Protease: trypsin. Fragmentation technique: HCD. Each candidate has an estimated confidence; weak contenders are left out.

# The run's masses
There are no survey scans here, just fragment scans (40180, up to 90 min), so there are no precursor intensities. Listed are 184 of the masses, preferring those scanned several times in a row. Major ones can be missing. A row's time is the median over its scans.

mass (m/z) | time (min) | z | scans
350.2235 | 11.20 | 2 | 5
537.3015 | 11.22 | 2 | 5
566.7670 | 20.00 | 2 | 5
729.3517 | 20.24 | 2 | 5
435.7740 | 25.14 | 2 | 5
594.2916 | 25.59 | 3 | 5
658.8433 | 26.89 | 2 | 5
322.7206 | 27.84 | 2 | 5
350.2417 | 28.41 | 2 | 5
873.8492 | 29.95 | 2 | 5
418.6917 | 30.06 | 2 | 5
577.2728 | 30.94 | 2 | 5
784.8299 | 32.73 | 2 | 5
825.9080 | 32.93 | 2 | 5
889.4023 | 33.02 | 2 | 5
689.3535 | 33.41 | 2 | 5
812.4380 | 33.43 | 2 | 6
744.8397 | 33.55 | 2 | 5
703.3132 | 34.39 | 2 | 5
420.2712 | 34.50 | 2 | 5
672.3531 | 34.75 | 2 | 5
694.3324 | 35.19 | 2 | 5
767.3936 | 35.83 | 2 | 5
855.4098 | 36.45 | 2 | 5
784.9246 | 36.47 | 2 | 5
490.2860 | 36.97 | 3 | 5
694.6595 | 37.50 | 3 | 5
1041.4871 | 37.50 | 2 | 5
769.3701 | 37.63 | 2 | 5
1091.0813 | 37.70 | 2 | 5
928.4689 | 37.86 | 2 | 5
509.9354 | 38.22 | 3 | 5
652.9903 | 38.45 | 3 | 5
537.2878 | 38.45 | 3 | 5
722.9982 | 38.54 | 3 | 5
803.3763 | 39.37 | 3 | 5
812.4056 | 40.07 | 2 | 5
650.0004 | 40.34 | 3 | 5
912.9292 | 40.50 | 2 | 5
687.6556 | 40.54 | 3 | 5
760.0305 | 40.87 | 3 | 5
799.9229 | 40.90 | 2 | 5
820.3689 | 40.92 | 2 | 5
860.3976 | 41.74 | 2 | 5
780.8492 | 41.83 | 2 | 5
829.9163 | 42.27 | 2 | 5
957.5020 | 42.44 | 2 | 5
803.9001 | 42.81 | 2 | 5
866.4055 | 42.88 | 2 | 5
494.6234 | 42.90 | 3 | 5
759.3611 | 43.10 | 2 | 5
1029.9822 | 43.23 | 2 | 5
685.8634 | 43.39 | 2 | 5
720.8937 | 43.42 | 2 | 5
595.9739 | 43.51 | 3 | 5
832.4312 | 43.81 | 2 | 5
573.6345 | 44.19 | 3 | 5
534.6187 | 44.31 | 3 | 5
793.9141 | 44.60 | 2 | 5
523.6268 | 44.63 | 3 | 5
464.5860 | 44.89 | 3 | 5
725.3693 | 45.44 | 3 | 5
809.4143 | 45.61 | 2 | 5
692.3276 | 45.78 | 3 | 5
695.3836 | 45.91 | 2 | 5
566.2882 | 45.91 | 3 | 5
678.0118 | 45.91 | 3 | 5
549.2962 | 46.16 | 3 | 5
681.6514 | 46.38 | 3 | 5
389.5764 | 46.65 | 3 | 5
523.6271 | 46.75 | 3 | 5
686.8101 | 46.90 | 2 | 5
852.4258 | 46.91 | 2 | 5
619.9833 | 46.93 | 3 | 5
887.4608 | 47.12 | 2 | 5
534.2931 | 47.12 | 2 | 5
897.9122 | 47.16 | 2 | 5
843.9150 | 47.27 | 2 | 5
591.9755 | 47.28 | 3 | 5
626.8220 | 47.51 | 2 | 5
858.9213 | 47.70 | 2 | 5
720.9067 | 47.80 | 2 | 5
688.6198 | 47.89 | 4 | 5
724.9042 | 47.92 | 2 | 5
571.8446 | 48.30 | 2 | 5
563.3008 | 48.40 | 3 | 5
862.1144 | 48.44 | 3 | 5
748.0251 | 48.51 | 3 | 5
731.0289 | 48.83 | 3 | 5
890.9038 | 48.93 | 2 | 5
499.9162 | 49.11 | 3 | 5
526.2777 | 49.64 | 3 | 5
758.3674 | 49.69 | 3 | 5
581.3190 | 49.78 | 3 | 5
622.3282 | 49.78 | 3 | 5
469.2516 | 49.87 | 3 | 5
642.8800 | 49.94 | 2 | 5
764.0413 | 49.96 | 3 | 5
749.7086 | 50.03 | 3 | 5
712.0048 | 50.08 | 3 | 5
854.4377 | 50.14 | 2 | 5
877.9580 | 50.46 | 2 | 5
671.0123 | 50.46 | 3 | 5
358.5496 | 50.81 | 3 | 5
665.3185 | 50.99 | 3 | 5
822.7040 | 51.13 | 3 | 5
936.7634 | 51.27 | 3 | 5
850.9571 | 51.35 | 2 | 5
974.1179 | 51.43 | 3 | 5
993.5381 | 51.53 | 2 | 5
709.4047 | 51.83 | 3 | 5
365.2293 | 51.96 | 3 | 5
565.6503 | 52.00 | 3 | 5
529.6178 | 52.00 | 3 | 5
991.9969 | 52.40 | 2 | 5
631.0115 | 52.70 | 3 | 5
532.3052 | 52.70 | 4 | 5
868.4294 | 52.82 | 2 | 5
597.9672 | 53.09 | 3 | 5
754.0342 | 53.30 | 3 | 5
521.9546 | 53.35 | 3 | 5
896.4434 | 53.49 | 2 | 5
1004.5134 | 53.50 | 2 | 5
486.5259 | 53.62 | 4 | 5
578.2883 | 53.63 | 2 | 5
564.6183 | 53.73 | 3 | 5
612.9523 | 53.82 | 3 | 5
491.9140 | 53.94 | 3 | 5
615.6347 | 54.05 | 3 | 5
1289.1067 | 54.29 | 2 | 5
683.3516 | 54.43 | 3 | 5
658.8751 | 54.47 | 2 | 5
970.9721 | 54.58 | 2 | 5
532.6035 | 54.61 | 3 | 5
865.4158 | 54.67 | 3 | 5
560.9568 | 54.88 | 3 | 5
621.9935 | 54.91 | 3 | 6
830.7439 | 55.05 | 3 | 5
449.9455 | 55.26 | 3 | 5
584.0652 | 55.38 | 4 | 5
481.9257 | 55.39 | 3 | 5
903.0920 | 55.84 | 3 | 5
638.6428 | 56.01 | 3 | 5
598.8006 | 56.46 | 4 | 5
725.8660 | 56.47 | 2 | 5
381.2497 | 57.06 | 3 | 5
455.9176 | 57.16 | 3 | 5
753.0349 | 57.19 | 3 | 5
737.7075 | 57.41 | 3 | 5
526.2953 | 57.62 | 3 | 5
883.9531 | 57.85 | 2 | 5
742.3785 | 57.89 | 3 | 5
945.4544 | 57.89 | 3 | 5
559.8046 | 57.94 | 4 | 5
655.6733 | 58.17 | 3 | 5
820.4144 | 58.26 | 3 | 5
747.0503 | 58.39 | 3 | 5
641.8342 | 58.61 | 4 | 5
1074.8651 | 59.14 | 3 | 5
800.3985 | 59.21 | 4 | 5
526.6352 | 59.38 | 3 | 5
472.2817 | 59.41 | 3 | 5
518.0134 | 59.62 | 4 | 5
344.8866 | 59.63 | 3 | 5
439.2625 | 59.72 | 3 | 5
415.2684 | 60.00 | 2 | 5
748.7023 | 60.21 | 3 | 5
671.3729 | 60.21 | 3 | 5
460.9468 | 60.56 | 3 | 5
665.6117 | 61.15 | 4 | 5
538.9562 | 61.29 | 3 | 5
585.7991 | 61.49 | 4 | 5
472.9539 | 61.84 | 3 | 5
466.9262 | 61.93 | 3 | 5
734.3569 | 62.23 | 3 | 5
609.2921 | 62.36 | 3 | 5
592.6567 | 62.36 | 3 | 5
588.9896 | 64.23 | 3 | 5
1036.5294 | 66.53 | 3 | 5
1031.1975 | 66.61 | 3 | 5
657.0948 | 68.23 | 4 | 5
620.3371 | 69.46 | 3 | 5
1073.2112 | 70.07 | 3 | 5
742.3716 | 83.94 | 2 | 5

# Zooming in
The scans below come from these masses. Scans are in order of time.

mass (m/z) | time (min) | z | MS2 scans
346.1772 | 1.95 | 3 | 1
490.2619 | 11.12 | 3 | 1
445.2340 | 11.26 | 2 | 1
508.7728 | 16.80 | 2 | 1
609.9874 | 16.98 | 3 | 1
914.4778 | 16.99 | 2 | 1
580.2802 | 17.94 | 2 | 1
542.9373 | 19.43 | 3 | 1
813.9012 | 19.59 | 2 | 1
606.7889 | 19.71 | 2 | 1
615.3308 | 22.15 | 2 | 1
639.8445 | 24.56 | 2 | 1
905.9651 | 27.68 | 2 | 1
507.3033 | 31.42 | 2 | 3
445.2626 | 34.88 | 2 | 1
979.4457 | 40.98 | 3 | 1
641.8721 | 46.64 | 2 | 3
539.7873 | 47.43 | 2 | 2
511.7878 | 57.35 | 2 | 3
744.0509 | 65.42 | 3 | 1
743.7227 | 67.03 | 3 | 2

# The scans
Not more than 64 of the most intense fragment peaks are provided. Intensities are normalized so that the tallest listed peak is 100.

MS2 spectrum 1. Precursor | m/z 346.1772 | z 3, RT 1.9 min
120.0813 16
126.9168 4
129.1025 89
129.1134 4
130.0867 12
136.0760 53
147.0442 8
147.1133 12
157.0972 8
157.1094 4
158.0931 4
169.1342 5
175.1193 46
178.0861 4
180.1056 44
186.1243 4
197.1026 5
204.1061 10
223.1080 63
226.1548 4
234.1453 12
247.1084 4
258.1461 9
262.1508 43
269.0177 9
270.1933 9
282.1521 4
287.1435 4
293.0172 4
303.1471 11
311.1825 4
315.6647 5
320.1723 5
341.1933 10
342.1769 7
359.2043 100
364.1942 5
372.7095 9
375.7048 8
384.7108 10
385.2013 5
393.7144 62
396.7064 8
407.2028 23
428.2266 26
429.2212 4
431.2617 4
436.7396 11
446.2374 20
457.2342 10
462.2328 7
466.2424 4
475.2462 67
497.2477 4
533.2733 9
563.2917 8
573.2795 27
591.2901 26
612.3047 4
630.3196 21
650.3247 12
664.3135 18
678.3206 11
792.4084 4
Top candidate: SYRPSSPSR
Confidence: confident
Identified fragments: 129.11: imm(R); 136.08: imm(Y); 157.11: y1-H2O+; 158.09: y1-NH3+; 175.12: y1+; 180.11: y3++; 204.11: b3++; 223.11: a2+; 262.15: y2+; 287.14: b5-H2O++; 315.66: y6++; 320.17: int. YR; 341.19: y3-H2O+; 342.18: y3-NH3+; 359.20: y3+; 384.71: y7-H2O++; 385.20: y7-NH3++; 393.71: y7++; 407.20: b3+; 428.23: y4-H2O+; 446.24: y4+; 466.24: y8-H2O++; 475.25: y8++; 533.27: y5+; 563.29: a5+; 573.28: b5-H2O+; 591.29: b5+; 612.30: y6-H2O+; 630.32: y6+; 650.32: a6+; 678.32: b6+

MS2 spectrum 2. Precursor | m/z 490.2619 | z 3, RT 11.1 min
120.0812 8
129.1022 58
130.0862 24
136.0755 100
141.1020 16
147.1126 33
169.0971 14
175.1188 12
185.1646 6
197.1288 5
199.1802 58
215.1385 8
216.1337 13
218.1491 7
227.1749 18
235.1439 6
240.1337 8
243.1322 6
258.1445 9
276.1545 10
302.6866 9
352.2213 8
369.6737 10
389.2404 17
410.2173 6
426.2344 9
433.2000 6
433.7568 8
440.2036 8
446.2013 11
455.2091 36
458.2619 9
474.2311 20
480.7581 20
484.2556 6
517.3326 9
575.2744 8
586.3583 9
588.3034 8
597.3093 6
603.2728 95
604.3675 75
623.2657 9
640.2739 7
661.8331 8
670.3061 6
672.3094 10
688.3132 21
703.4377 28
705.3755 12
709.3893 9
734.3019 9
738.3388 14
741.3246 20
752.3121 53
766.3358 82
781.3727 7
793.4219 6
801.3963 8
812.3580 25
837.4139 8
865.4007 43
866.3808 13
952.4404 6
Top candidate: SRTEEYVSKLEK
Confidence: confident
Identified fragments: 129.10: y1-H2O+; 130.09: y1-NH3+; 136.08: imm(Y); 147.11: y1+; 215.14: int. LE-CO; 216.13: int. SK; 243.13: int. LE; 258.14: y2-H2O+; 276.15: y2+; 302.69: y5++; 352.22: y6++; 389.24: y3+; 433.20: b7++; 433.76: y7++; 458.26: int. SKLE; 474.23: b4+; 484.26: precursor-H2O+++; 517.33: y4+; 575.27: a5+; 586.36: y5-H2O+; 588.30: b10-H2O++; 597.31: b10++; 603.27: b5+; 604.37: y5+; 661.83: b11++; 703.44: y6+; 738.34: a6+; 766.34: b6+; 837.41: a7+; 865.40: b7+; 952.44: b8+

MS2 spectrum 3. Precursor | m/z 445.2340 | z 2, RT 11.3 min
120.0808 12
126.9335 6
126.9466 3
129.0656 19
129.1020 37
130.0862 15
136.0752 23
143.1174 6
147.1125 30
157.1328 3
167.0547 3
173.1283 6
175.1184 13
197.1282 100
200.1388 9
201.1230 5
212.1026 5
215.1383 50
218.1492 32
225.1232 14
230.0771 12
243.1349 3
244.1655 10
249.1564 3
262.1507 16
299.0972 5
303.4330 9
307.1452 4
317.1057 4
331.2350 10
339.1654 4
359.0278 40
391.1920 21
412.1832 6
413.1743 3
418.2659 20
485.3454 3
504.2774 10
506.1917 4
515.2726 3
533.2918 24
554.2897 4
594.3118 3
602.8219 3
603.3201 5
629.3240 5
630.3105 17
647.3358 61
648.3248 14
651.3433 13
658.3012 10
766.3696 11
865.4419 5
Top candidate: EINDSIAK
Confidence: confident
Identified fragments: 129.10: y1-H2O+; 130.09: y1-NH3+; 147.11: y1+; 200.14: y2-H2O+; 201.12: y2-NH3+; 215.14: a2+; 218.15: y2+; 225.12: b2-H2O+; 243.13: b2+; 331.24: y3+; 339.17: b3-H2O+; 418.27: y4+; 533.29: y5+; 629.32: y6-H2O+; 630.31: y6-NH3+; 647.34: y6+

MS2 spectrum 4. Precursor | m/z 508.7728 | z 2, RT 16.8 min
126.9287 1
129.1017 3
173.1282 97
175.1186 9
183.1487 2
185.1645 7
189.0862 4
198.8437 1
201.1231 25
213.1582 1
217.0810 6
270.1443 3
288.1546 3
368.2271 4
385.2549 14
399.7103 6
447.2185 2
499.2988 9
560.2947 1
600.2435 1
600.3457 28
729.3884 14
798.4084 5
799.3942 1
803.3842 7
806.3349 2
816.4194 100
Top candidate: SLSETNPIR
Confidence: confident
Identified fragments: 173.13: a2+; 175.12: y1+; 189.09: int. SE-CO; 201.12: b2+; 217.08: int. SE; 270.14: b3-H2O+; 288.15: b3+; 368.23: y3-NH3+; 385.25: y3+; 399.71: y7-H2O++; 499.30: y4+; 600.35: y5+; 729.39: y6+; 798.41: y7-H2O+; 799.39: y7-NH3+; 816.42: y7+

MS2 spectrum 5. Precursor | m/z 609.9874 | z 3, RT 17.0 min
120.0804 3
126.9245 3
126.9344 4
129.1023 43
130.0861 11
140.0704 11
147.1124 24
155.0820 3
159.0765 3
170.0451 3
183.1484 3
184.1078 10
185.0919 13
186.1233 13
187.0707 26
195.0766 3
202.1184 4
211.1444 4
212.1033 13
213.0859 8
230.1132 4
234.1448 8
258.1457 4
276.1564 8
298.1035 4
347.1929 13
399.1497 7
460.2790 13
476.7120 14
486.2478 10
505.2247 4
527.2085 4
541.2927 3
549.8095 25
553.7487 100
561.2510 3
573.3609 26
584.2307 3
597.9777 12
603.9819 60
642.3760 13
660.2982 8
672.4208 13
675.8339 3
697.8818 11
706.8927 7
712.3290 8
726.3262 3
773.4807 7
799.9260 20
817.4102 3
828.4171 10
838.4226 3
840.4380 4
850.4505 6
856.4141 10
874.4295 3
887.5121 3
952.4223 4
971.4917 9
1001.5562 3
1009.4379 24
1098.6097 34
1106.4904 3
Top candidate: QTGEEGKPNNTVLLAEK
Confidence: confident
Identified fragments: 129.10: y1-H2O+; 130.09: y1-NH3+; 147.11: y1+; 159.08: int. TG; 186.12: int. GK; 187.07: int. GE; 202.12: a2+; 212.10: b2-H2O+; 213.09: b2-NH3+; 230.11: b2+; 258.15: y2-H2O+; 276.16: y2+; 347.19: y3+; 399.15: b4-NH3+; 460.28: y4+; 527.21: b5-H2O+; 541.29: y10-NH3++; 549.81: y10++; 573.36: y5+; 584.23: b6-H2O+; 603.98: precursor-H2O+++; 642.38: y12++; 672.42: y6+; 675.83: b13-H2O++; 697.88: y13-H2O++; 706.89: y13++; 712.33: b7-H2O+; 773.48: y7+; 799.93: y15++; 850.45: y16++; 887.51: y8+; 1001.56: y9+; 1098.61: y10+
Probable co-eluting peptide: IPGPEQC[Carbamidomethyl]YGAK, charge 2, m/z 610.29; its peaks: 211.14: b2+; 726.33: y6+; 952.42: y8+; 1009.44: y9+; 1106.49: y10+

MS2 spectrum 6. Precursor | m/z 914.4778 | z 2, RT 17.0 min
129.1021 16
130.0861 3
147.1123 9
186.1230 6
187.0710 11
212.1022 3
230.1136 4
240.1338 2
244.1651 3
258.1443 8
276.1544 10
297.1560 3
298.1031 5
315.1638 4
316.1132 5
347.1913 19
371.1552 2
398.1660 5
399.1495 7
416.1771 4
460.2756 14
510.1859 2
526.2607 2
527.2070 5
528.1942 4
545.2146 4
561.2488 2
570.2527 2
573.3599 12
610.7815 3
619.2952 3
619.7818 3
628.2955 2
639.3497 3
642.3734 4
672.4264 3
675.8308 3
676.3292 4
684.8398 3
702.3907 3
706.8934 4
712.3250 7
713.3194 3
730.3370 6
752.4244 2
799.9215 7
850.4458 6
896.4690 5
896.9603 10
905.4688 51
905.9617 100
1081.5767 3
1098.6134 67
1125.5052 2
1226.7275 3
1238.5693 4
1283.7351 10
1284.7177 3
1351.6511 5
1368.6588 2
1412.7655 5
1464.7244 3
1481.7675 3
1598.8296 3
The same neutral mass as scan 5, in a different charge state and at about the same time. Shared peaks include scan 5's y4+, y5+, y6+, y10+, y12++, y13++, y15++ and y16++.
Top candidate: QTGEEGKPNNTVLLAEK
Confidence: confident
Identified fragments: 129.10: y1-H2O+; 130.09: y1-NH3+; 147.11: y1+; 186.12: int. GK; 187.07: int. GE; 212.10: b2-H2O+; 230.11: b2+; 258.14: y2-H2O+; 276.15: y2+; 297.16: int. EGK-H2O; 298.10: int. GEE-H2O; 315.16: int. EGK; 316.11: int. GEE; 347.19: y3+; 398.17: b4-H2O+; 399.15: b4-NH3+; 416.18: b4+; 460.28: y4+; 526.26: int. PNNTV; 527.21: b5-H2O+; 528.19: b5-NH3+; 545.21: b5+; 570.25: b11-NH3++; 573.36: y5+; 619.30: b12-H2O++; 619.78: b12-NH3++; 628.30: b12++; 639.35: int. PNNTVL; 642.37: y12++; 672.43: y6+; 675.83: b13-H2O++; 676.33: b13-NH3++; 684.84: b13++; 706.89: y13++; 712.33: b7-H2O+; 713.32: b7-NH3+; 730.34: b7+; 799.92: y15++; 850.45: y16++; 905.47: precursor-H2O++; 905.96: precursor-NH3++; 1081.58: y10-NH3+; 1098.61: y10+; 1238.57: b12-NH3+; 1283.74: y12+; 1351.65: b13-NH3+; 1368.66: b13+; 1412.77: y13+; 1464.72: b14-NH3+; 1481.77: b14+; 1598.83: y15+

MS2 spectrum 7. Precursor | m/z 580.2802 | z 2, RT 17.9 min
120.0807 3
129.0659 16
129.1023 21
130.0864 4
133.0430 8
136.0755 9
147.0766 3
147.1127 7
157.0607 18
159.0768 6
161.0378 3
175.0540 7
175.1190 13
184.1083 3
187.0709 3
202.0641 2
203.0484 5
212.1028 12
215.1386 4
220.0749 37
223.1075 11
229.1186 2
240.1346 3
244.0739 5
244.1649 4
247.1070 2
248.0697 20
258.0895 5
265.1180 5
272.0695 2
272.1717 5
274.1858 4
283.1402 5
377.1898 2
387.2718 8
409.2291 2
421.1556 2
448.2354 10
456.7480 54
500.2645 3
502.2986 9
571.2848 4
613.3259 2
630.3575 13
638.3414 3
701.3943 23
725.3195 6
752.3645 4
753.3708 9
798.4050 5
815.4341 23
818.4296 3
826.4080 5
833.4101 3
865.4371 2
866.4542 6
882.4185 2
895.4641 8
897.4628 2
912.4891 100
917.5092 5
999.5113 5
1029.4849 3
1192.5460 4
Top candidate: C[Carbamidomethyl]SPNAQDLVR
Confidence: confident
Identified fragments: 133.04: a1+; 175.12: y1+; 184.11: int. PN-CO; 212.10: int. PN; 220.07: a2+; 229.12: int. DL; 248.07: b2+; 274.19: y2+; 283.14: int. PNA; 387.27: y3+; 448.24: y8-NH3++; 456.75: y8++; 500.26: y9++; 502.30: y4+; 613.33: y5-NH3+; 630.36: y5+; 701.39: y6+; 798.41: y7-NH3+; 815.43: y7+; 895.46: y8-NH3+; 912.49: y8+

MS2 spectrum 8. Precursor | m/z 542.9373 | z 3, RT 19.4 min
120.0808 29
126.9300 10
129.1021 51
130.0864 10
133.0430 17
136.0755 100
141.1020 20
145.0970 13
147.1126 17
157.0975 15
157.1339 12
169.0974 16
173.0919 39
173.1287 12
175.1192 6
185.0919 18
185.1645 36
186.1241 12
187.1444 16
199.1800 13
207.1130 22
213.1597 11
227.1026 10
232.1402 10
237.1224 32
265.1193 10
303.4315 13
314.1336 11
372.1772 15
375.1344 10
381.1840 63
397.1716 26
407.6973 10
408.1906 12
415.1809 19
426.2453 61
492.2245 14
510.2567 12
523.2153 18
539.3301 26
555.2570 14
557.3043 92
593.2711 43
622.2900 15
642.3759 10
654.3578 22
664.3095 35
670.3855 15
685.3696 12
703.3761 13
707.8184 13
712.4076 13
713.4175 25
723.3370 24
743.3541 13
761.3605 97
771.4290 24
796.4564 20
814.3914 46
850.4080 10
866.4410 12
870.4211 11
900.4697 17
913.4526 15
Top candidate: M[Oxidation]KLNISYPATGC[Carbamidomethyl]QK
Confidence: fairly confident
Identified fragments: 129.10: y1-H2O+; 130.09: y1-NH3+; 133.04: imm(C(cam)); 136.08: imm(Y); 147.11: y1+; 372.18: y7-H2O++; 381.18: y7++; 492.22: y4+; 593.27: y5+; 664.31: y6+; 685.37: b6-H2O+; 703.38: b6+; 743.35: y7-H2O+; 761.36: y7+; 866.44: b7+

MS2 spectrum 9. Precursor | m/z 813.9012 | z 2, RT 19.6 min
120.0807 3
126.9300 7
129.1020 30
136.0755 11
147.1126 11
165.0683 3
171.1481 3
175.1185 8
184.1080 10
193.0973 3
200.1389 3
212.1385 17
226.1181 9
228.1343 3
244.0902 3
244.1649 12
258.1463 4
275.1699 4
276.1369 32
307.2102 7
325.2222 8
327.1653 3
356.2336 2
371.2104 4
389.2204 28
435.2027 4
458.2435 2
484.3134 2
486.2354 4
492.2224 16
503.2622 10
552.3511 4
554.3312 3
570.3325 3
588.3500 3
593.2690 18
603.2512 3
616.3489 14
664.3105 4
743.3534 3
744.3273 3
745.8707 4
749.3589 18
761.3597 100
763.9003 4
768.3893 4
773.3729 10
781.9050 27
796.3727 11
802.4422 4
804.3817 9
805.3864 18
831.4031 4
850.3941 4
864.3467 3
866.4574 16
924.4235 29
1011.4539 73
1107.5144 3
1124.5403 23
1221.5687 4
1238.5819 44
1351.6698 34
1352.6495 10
Same neutral mass as scan 8, in a different charge state and at about the same time. Shared peaks include that scan's y1+, y4+, y5+, y6+ and y7+.
Top candidate: M[Oxidation]KLNISYPATGC[Carbamidomethyl]QK
Confidence: confident
Identified fragments: 129.10: y1-H2O+; 136.08: imm(Y); 147.11: y1+; 200.14: int. LN-CO; 212.14: b2-CH4SO+; 228.13: int. LN; 258.15: y2-NH3+; 275.17: y2+; 276.14: b2+; 325.22: b3-CH4SO+; 327.17: int. PATG; 371.21: b3-H2O+; 389.22: b3+; 435.20: y3+; 486.24: b4-NH3+; 492.22: y4+; 503.26: b4+; 552.35: b5-CH4SO+; 588.35: a5+; 593.27: y5+; 616.35: b5+; 664.31: y6+; 743.35: y7-H2O+; 744.33: y7-NH3+; 761.36: y7+; 781.91: precursor-CH4SO++; 802.44: b7-CH4SO+; 805.39: precursor-NH3++; 924.42: y8+; 1011.45: y9+; 1107.51: y10-NH3+; 1124.54: y10+; 1221.57: y11-NH3+; 1238.58: y11+; 1351.67: y12+

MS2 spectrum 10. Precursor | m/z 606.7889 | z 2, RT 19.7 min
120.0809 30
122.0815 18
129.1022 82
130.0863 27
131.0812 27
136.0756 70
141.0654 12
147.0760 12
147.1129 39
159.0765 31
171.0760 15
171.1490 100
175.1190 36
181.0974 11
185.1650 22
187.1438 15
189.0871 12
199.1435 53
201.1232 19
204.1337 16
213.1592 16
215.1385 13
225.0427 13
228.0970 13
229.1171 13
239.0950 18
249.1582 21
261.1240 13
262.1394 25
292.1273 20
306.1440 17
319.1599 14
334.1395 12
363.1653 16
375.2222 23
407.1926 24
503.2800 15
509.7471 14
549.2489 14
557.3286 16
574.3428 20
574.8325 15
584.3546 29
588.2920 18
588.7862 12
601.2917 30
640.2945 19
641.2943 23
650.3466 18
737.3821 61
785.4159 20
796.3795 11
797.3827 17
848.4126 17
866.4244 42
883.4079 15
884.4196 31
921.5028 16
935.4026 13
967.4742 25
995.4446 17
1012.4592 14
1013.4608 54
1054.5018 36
Top candidate: GTSTESFQIDK
Confidence: confident
Identified fragments: 120.08: imm(F); 129.10: y1-H2O+; 130.09: y1-NH3+; 131.08: a2+; 141.07: b2-H2O+; 147.11: y1+; 159.08: b2+; 228.10: b3-H2O+; 262.14: y2+; 363.17: int. SFQ; 375.22: y3+; 503.28: y4+; 650.35: y5+; 737.38: y6+; 848.41: y7-H2O+; 866.42: y7+; 967.47: y8+; 1054.50: y9+

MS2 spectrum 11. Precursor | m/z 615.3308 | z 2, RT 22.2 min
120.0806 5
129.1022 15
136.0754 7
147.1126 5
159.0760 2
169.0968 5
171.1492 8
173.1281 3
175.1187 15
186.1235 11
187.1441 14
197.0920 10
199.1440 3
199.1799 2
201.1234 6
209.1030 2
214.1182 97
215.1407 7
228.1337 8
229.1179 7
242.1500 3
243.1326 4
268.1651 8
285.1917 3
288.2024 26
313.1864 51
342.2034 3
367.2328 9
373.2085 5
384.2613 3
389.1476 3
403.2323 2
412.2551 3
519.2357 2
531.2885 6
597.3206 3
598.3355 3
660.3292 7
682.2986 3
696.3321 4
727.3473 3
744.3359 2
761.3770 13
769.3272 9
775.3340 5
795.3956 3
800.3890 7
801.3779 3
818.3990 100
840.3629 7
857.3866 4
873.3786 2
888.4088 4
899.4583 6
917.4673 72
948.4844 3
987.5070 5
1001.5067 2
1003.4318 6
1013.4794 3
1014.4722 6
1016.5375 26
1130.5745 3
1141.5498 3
Top candidate: VNVVGTEQDIR
Confidence: confident
Identified fragments: 159.08: int. GT; 171.15: int. VV-CO; 175.12: y1+; 186.12: a2+; 197.09: b2-NH3+; 199.14: int. VV; 201.12: int. DI-CO; 214.12: b2+; 229.12: int. DI; 285.19: a3+; 288.20: y2+; 313.19: b3+; 384.26: a4+; 403.23: y3+; 412.26: b4+; 531.29: y4+; 660.33: y5+; 761.38: y6+; 800.39: y7-H2O+; 801.38: y7-NH3+; 818.40: y7+; 899.46: y8-H2O+; 917.47: y8+; 1016.54: y9+; 1130.57: y10+

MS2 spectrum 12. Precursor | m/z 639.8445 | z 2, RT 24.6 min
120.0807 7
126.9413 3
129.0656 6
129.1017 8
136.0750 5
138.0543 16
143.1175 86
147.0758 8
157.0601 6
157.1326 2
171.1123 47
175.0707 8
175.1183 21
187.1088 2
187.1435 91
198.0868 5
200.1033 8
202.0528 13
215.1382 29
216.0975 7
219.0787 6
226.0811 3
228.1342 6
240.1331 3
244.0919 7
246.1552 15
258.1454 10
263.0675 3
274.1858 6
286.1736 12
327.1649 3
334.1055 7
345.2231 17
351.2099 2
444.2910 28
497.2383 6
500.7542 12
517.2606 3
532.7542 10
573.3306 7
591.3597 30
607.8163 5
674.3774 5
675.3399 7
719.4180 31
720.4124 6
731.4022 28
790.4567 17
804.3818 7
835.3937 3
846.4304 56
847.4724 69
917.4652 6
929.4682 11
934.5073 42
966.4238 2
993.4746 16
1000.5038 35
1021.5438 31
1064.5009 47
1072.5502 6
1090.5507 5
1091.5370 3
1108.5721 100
Top candidate: AVSSSGAQFVVAR
Confidence: confident
Identified fragments: 120.08: imm(F); 129.07: int. GA; 143.12: a2+; 147.08: int. SS-CO; 157.06: int. SS-H2O; 171.11: b2+; 175.07: int. SS; 175.12: y1+; 187.11: int. VS; 198.09: int. SGA-H2O; 200.10: int. AQ; 216.10: int. SGA; 240.13: b3-H2O+; 246.16: y2+; 258.15: b3+; 327.16: b4-H2O+; 345.22: y3+; 444.29: y4+; 591.36: y5+; 719.42: y6+; 790.46: y7+; 835.39: b9+; 847.47: y8+; 934.51: y9+; 1021.54: y10+; 1090.55: y11-H2O+; 1091.54: y11-NH3+; 1108.57: y11+

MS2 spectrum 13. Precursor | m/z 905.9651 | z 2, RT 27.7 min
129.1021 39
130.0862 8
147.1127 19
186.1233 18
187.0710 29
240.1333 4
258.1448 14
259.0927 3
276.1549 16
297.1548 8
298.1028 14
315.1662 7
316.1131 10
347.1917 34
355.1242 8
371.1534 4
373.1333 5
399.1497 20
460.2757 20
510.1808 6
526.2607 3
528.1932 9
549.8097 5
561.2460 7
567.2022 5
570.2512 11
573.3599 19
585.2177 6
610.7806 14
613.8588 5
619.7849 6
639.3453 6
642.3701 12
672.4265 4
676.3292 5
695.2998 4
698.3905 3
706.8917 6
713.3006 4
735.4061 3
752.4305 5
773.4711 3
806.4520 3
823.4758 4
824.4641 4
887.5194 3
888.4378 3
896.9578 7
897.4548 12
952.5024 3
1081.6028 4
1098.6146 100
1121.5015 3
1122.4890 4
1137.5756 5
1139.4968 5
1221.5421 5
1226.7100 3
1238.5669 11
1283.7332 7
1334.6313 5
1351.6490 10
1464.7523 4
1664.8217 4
Relative to scan 5, the neutral mass is about 17.02 Da lighter. The peaks in common include that scan's y5+, y6+, y7+, y8+, y10+, y10++, y12++ and y13++.
Top candidate: [Gln->pyro-Glu]-QTGEEGKPNNTVLLAEK
Confidence: confident
Identified fragments: 129.10: y1-H2O+; 130.09: y1-NH3+; 147.11: y1+; 186.12: int. GK; 187.07: int. GE; 258.14: y2-H2O+; 259.09: int. EE; 276.15: y2+; 297.15: int. EGK-H2O; 298.10: int. GEE-H2O; 315.17: int. EGK; 316.11: int. GEE; 347.19: y3+; 371.15: a4+; 373.13: int. GEEG; 399.15: b4+; 460.28: y4+; 510.18: b5-H2O+; 526.26: int. PNNTV; 528.19: b5+; 549.81: y10++; 561.25: b11-H2O++; 567.20: b6-H2O+; 570.25: b11++; 573.36: y5+; 585.22: b6+; 610.78: b12-H2O++; 613.86: y11++; 619.78: b12++; 639.35: int. PNNTVL; 642.37: y12++; 672.43: y6+; 676.33: b13++; 695.30: b7-H2O+; 706.89: y13++; 773.47: y7+; 887.52: y8+; 896.96: precursor-H2O++; 897.45: precursor-NH3++; 1098.61: y10+; 1139.50: b11+; 1221.54: b12-NH3+; 1226.71: y11+; 1238.57: b12+; 1283.73: y12+; 1334.63: b13-NH3+; 1351.65: b13+; 1664.82: b16+

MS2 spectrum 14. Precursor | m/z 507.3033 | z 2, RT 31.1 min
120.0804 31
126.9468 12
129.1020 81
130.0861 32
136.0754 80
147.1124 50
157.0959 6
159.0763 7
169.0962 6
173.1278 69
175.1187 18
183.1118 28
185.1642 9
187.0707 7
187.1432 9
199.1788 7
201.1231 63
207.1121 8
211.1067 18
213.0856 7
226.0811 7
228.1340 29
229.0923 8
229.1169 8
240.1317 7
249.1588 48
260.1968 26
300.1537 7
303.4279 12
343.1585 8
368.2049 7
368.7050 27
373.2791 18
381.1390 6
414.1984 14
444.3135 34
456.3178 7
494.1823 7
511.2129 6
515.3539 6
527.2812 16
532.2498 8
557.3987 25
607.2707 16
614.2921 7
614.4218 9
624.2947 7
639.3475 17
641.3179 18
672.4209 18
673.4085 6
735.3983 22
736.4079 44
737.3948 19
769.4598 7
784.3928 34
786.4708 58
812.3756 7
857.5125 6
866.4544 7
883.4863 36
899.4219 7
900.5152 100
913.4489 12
Top candidate: INNDIALIK
Confidence: leaning
Other contenders: LNNDIALIK (doubtful); INNDIALLK (doubtful)
The sequence fits with Ile and with Leu.
Identified fragments for the leading candidate: 129.10: y1-H2O+; 130.09: y1-NH3+; 147.11: y1+; 211.11: b2-NH3+; 228.13: b2+; 260.20: y2+; 300.15: int. DIA; 343.16: int. NDI; 373.28: y3+; 414.20: int. NDIA; 444.31: y4+; 557.40: y5+; 624.29: b6-NH3+; 641.32: b6+; 672.42: y6+; 736.41: b7-H2O+; 737.39: b7-NH3+; 786.47: y7+; 883.49: y8-NH3+; 900.52: y8+

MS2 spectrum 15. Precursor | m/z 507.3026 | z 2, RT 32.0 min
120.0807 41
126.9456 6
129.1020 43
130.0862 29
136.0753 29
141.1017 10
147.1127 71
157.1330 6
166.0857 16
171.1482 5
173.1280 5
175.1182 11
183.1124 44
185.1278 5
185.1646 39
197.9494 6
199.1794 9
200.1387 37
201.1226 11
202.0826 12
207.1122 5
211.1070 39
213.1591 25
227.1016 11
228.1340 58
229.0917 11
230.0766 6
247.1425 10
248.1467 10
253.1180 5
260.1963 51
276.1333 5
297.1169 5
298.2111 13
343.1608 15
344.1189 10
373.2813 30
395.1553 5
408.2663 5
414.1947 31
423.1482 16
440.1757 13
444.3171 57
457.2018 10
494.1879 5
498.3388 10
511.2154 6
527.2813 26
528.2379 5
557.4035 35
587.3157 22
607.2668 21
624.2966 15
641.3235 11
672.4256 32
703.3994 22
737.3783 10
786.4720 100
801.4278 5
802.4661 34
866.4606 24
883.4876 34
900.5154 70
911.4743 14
Top candidate: INNDIALIK
Confidence: leaning
Other contenders: LNNDIALIK (doubtful); INNDIALLK (doubtful)
The sequence fits with Ile and with Leu.
Identified fragments for the leading candidate: 129.10: y1-H2O+; 130.09: y1-NH3+; 147.11: y1+; 157.13: int. IA-CO; 185.13: int. IA; 200.14: a2+; 202.08: int. ND-CO; 211.11: b2-NH3+; 228.13: b2+; 229.09: int. NN; 230.08: int. ND; 260.20: y2+; 298.21: int. IAL; 343.16: int. NDI; 344.12: int. NND; 373.28: y3+; 414.19: int. NDIA; 440.18: b4-NH3+; 444.32: y4+; 457.20: b4+; 557.40: y5+; 624.30: b6-NH3+; 641.32: b6+; 672.43: y6+; 737.38: b7-NH3+; 786.47: y7+; 883.49: y8-NH3+; 900.52: y8+

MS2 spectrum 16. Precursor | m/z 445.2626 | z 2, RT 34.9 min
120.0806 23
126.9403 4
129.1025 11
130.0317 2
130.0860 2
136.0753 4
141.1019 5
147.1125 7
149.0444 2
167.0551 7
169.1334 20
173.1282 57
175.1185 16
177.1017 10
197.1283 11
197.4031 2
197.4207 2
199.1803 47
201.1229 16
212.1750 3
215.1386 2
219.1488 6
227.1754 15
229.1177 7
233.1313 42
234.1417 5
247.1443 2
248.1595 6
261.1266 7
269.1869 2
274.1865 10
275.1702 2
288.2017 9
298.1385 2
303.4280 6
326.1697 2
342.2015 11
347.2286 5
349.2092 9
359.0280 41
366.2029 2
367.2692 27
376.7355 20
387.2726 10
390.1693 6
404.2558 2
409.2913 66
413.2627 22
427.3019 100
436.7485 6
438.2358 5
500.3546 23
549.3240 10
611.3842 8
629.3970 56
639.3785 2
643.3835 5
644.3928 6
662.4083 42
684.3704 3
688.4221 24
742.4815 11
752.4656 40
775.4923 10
Top candidate: M[Oxidation]IELLVR
Confidence: confident
Identified fragments: 175.12: y1+; 197.13: b2-CH4SO+; 233.13: a2+; 261.13: b2+; 274.19: y2+; 326.17: b3-CH4SO+; 387.27: y3+; 390.17: b3+; 413.26: precursor-CH4SO++; 436.75: precursor-NH3++; 500.35: y4+; 611.38: y5-H2O+; 629.40: y5+; 742.48: y6+

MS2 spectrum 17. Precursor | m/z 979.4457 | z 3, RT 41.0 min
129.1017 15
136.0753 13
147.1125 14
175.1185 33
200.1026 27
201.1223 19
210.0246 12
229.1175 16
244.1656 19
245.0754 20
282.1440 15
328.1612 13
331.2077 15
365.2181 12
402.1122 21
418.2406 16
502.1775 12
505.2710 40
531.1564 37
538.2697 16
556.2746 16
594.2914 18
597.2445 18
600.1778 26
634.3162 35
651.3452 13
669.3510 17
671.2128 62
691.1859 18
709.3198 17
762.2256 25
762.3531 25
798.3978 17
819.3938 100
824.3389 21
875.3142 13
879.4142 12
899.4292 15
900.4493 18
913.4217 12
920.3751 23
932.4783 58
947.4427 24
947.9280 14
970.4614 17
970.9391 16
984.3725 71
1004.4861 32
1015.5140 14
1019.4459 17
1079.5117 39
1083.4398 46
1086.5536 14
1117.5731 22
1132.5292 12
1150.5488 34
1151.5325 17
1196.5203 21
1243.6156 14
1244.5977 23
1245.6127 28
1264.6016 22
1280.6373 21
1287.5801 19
Top candidate: EVAQQLEDLNQEM[Oxidation]QNAM[Oxidation]LGQESSGVR
Confidence: fairly confident
Identified fragments: 175.12: y1+; 201.12: a2+; 229.12: b2+; 282.14: b3-H2O+; 328.16: int. AQQ; 331.21: y3+; 418.24: y4+; 505.27: y5+; 556.27: b5+; 634.32: y6+; 651.35: b6-H2O+; 669.35: b6+; 798.40: b7+; 819.39: y8+; 913.42: b8+; 932.48: y9+; 1015.51: y10-CH4SO+; 1079.51: y10+; 1086.55: y11-CH4SO+; 1132.53: y11-H2O+; 1150.55: y11+; 1264.60: y12+

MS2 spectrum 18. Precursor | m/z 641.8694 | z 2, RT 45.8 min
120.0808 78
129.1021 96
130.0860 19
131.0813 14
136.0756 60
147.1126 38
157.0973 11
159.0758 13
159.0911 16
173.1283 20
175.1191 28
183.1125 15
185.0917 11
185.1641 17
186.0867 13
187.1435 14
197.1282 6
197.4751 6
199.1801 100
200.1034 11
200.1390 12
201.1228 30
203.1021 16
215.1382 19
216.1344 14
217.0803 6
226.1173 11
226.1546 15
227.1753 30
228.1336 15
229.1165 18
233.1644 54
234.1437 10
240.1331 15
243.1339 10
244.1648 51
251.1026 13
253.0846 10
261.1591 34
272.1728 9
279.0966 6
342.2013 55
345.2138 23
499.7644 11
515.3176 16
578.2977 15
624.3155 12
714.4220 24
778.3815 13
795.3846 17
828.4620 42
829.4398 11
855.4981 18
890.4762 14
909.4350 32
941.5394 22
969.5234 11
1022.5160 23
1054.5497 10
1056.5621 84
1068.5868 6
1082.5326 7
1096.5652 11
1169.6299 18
Top candidate: ILDLNAQGLTPK
Confidence: confident
Identified fragments: 129.10: y1-H2O+; 130.09: y1-NH3+; 147.11: y1+; 199.18: a2+; 226.15: y2-H2O+; 227.18: b2+; 244.16: y2+; 342.20: b3+; 345.21: y3+; 515.32: y5+; 828.46: y8+; 941.54: y9+; 1056.56: y10+

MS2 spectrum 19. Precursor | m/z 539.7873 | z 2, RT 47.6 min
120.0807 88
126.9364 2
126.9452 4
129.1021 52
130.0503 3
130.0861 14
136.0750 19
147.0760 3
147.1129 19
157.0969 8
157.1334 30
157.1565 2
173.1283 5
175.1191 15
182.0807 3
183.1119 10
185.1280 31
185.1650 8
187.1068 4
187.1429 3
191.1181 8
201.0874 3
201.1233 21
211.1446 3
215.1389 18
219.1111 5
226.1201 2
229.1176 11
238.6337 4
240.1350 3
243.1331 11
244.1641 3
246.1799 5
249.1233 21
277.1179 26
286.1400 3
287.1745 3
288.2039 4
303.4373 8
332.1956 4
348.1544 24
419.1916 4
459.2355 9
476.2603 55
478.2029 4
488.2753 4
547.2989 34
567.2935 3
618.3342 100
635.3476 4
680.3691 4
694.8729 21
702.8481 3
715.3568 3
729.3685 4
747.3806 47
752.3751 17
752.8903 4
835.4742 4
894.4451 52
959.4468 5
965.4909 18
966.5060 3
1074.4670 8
Top candidate: LAFEAAPFGR
Confidence: confident
Identified fragments: 120.08: imm(F); 157.13: a2+; 175.12: y1+; 185.13: b2+; 191.12: int. AF-CO; 201.09: int. EA; 219.11: int. AF; 240.14: int. AAP; 249.12: int. FE-CO; 277.12: int. FE; 332.20: b3+; 348.15: int. AFE; 419.19: int. AFEA; 459.24: y4-NH3+; 476.26: y4+; 547.30: y5+; 618.33: y6+; 729.37: y7-H2O+; 747.38: y7+; 894.45: y8+; 965.49: y9+

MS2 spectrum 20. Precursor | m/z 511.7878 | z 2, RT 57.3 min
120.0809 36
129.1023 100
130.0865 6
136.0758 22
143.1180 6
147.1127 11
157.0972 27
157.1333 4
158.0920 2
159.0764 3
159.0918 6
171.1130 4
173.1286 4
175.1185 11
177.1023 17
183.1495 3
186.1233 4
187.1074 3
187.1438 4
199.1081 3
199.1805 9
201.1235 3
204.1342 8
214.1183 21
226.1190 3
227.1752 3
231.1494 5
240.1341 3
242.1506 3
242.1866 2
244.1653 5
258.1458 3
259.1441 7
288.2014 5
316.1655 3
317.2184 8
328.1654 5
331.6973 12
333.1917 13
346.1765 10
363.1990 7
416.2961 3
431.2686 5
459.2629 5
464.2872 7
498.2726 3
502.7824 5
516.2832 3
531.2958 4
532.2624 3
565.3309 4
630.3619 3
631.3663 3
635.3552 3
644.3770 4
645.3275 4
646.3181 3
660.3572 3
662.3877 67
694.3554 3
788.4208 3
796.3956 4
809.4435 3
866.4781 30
Top candidate: GVGFPTFLGK
Confidence: tentative
Other contenders: GVGFPTFIGK (tentative)
The sequence fits with Ile and with Leu.
Identified fragments for the leading candidate: 120.08: imm(F); 129.10: a2+; 130.09: y1-NH3+; 143.12: int. LG-CO; 147.11: y1+; 157.10: b2+; 171.11: int. LG; 186.12: a3+; 187.11: y2-NH3+; 199.11: int. PT; 204.13: y2+; 214.12: b3+; 317.22: y3+; 328.17: int. FPT-H2O; 331.70: y6++; 346.18: int. FPT; 459.26: int. PTFL; 464.29: y4+; 502.78: precursor-H2O++; 516.28: int. PTFLG; 565.33: y5+; 644.38: y6-H2O+; 662.39: y6+; 866.48: y8+

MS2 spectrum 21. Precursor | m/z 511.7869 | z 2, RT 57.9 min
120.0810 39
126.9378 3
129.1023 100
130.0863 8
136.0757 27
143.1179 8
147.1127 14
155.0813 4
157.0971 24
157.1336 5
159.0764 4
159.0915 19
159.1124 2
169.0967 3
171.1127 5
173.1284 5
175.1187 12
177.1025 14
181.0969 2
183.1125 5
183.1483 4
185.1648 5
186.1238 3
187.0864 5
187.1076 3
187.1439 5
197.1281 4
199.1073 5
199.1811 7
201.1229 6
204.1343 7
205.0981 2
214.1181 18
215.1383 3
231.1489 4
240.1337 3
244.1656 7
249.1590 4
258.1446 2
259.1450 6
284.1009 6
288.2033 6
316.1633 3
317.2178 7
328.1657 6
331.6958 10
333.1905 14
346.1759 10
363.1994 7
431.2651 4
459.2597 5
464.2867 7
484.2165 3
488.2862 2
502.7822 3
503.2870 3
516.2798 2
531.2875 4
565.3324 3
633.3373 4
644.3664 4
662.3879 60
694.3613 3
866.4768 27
Top candidate: GVGFPTFLGK
Confidence: tentative
Other contenders: GVGFPTFIGK (tentative)
The sequence fits with Ile and with Leu.
Identified fragments for the leading candidate: 120.08: imm(F); 129.10: a2+; 130.09: y1-NH3+; 143.12: int. LG-CO; 147.11: y1+; 157.10: b2+; 171.11: int. LG; 177.10: int. GF-CO; 181.10: int. PT-H2O; 186.12: a3+; 187.11: y2-NH3+; 199.11: int. PT; 204.13: y2+; 205.10: int. GF; 214.12: b3+; 317.22: y3+; 328.17: int. FPT-H2O; 331.70: y6++; 346.18: int. FPT; 459.26: int. PTFL; 464.29: y4+; 502.78: precursor-H2O++; 503.29: precursor-H2O++ isotope; 516.28: int. PTFLG; 565.33: y5+; 662.39: y6+; 866.48: y8+

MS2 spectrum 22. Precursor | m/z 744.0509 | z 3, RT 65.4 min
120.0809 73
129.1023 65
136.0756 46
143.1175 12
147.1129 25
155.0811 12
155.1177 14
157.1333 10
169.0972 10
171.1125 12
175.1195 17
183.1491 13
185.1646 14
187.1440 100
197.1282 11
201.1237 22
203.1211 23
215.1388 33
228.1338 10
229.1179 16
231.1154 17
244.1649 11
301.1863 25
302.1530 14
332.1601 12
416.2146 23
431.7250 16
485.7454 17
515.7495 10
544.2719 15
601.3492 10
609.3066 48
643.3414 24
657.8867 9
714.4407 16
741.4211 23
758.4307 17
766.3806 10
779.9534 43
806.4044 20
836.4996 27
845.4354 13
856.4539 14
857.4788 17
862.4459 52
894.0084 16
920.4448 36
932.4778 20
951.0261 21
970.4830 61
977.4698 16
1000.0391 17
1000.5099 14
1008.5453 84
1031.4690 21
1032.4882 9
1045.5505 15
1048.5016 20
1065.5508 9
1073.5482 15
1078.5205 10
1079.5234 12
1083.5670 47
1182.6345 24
Top candidate: VLRDELEDLVQNYVQN[Deamidated]GPK
Confidence: confident
Identified fragments: 129.10: y1-H2O+; 136.08: imm(Y); 147.11: y1+; 185.16: a2+; 244.16: y2+; 301.19: y3+; 416.21: y4+; 485.75: b8++; 544.27: y5+; 643.34: y6+; 806.40: y7+; 920.44: y8+; 970.48: b8+; 1031.47: y9-NH3+; 1048.50: y9+; 1065.55: b9-H2O+; 1083.57: b9+; 1182.63: b10+

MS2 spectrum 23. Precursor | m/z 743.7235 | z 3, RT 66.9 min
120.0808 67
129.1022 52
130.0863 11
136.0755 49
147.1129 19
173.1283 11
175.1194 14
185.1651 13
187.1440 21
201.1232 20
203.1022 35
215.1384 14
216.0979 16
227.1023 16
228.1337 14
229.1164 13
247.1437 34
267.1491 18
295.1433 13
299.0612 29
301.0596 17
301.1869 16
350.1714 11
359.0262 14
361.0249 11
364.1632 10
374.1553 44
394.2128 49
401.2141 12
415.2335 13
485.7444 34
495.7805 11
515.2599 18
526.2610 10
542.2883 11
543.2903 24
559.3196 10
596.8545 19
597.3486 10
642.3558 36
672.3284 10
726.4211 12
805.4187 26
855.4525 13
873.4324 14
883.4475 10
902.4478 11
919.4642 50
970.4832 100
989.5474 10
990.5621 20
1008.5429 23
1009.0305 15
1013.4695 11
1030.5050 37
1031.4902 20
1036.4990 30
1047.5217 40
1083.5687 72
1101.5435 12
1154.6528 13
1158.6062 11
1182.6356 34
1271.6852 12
Compared with scan 22, this peptide measures about 0.98 Da lighter. The peaks in common include that scan's b8+, b8++, b9+, b10+, y1+ and y3+. Moved by the same mass: scan 22's y4+ to 415.23, y5+ to 543.29, y6+ to 642.36, y7+ to 805.42, y8+ to 919.46.
Top candidate: VLRDELEDLVQNYVQNGPK
Confidence: confident
Identified fragments: 129.10: y1-H2O+; 130.09: y1-NH3+; 136.08: imm(Y); 147.11: y1+; 185.17: a2+; 201.12: int. DL-CO; 228.13: int. VQ; 229.12: int. DL; 301.19: y3+; 415.23: y4+; 485.74: b8++; 526.26: y5-NH3+; 542.29: b9++; 543.29: y5+; 642.36: y6+; 726.42: b6+; 805.42: y7+; 855.45: b7+; 873.43: y15++; 919.46: y8+; 970.48: b8+; 1030.51: y9-NH3+; 1047.52: y9+; 1083.57: b9+; 1182.64: b10+

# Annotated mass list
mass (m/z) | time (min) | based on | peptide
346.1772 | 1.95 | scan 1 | SYRPSSPSR
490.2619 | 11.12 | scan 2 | SRTEEYVSKLEK
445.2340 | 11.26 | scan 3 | EINDSIAK
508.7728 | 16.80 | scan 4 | SLSETNPIR
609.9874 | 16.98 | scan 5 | QTGEEGKPNNTVLLAEK
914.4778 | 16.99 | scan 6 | QTGEEGKPNNTVLLAEK
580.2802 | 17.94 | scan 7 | C[Carbamidomethyl]SPNAQDLVR
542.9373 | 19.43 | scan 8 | M[Oxidation]KLNISYPATGC[Carbamidomethyl]QK
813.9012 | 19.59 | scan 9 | M[Oxidation]KLNISYPATGC[Carbamidomethyl]QK
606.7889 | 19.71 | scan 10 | GTSTESFQIDK
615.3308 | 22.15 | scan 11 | VNVVGTEQDIR
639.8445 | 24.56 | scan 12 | AVSSSGAQFVVAR
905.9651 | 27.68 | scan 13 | [Gln->pyro-Glu]-QTGEEGKPNNTVLLAEK
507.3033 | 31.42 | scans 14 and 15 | INNDIALIK (I or L uncertain)
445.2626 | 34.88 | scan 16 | M[Oxidation]IELLVR
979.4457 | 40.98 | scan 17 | EVAQQLEDLNQEM[Oxidation]QNAM[Oxidation]LGQESSGVR
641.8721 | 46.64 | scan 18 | ILDLNAQGLTPK
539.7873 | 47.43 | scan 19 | LAFEAAPFGR
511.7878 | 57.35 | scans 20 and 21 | GVGFPTFLGK (I or L uncertain)
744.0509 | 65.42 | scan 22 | VLRDELEDLVQNYVQN[Deamidated]GPK
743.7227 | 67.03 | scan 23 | VLRDELEDLVQNYVQNGPK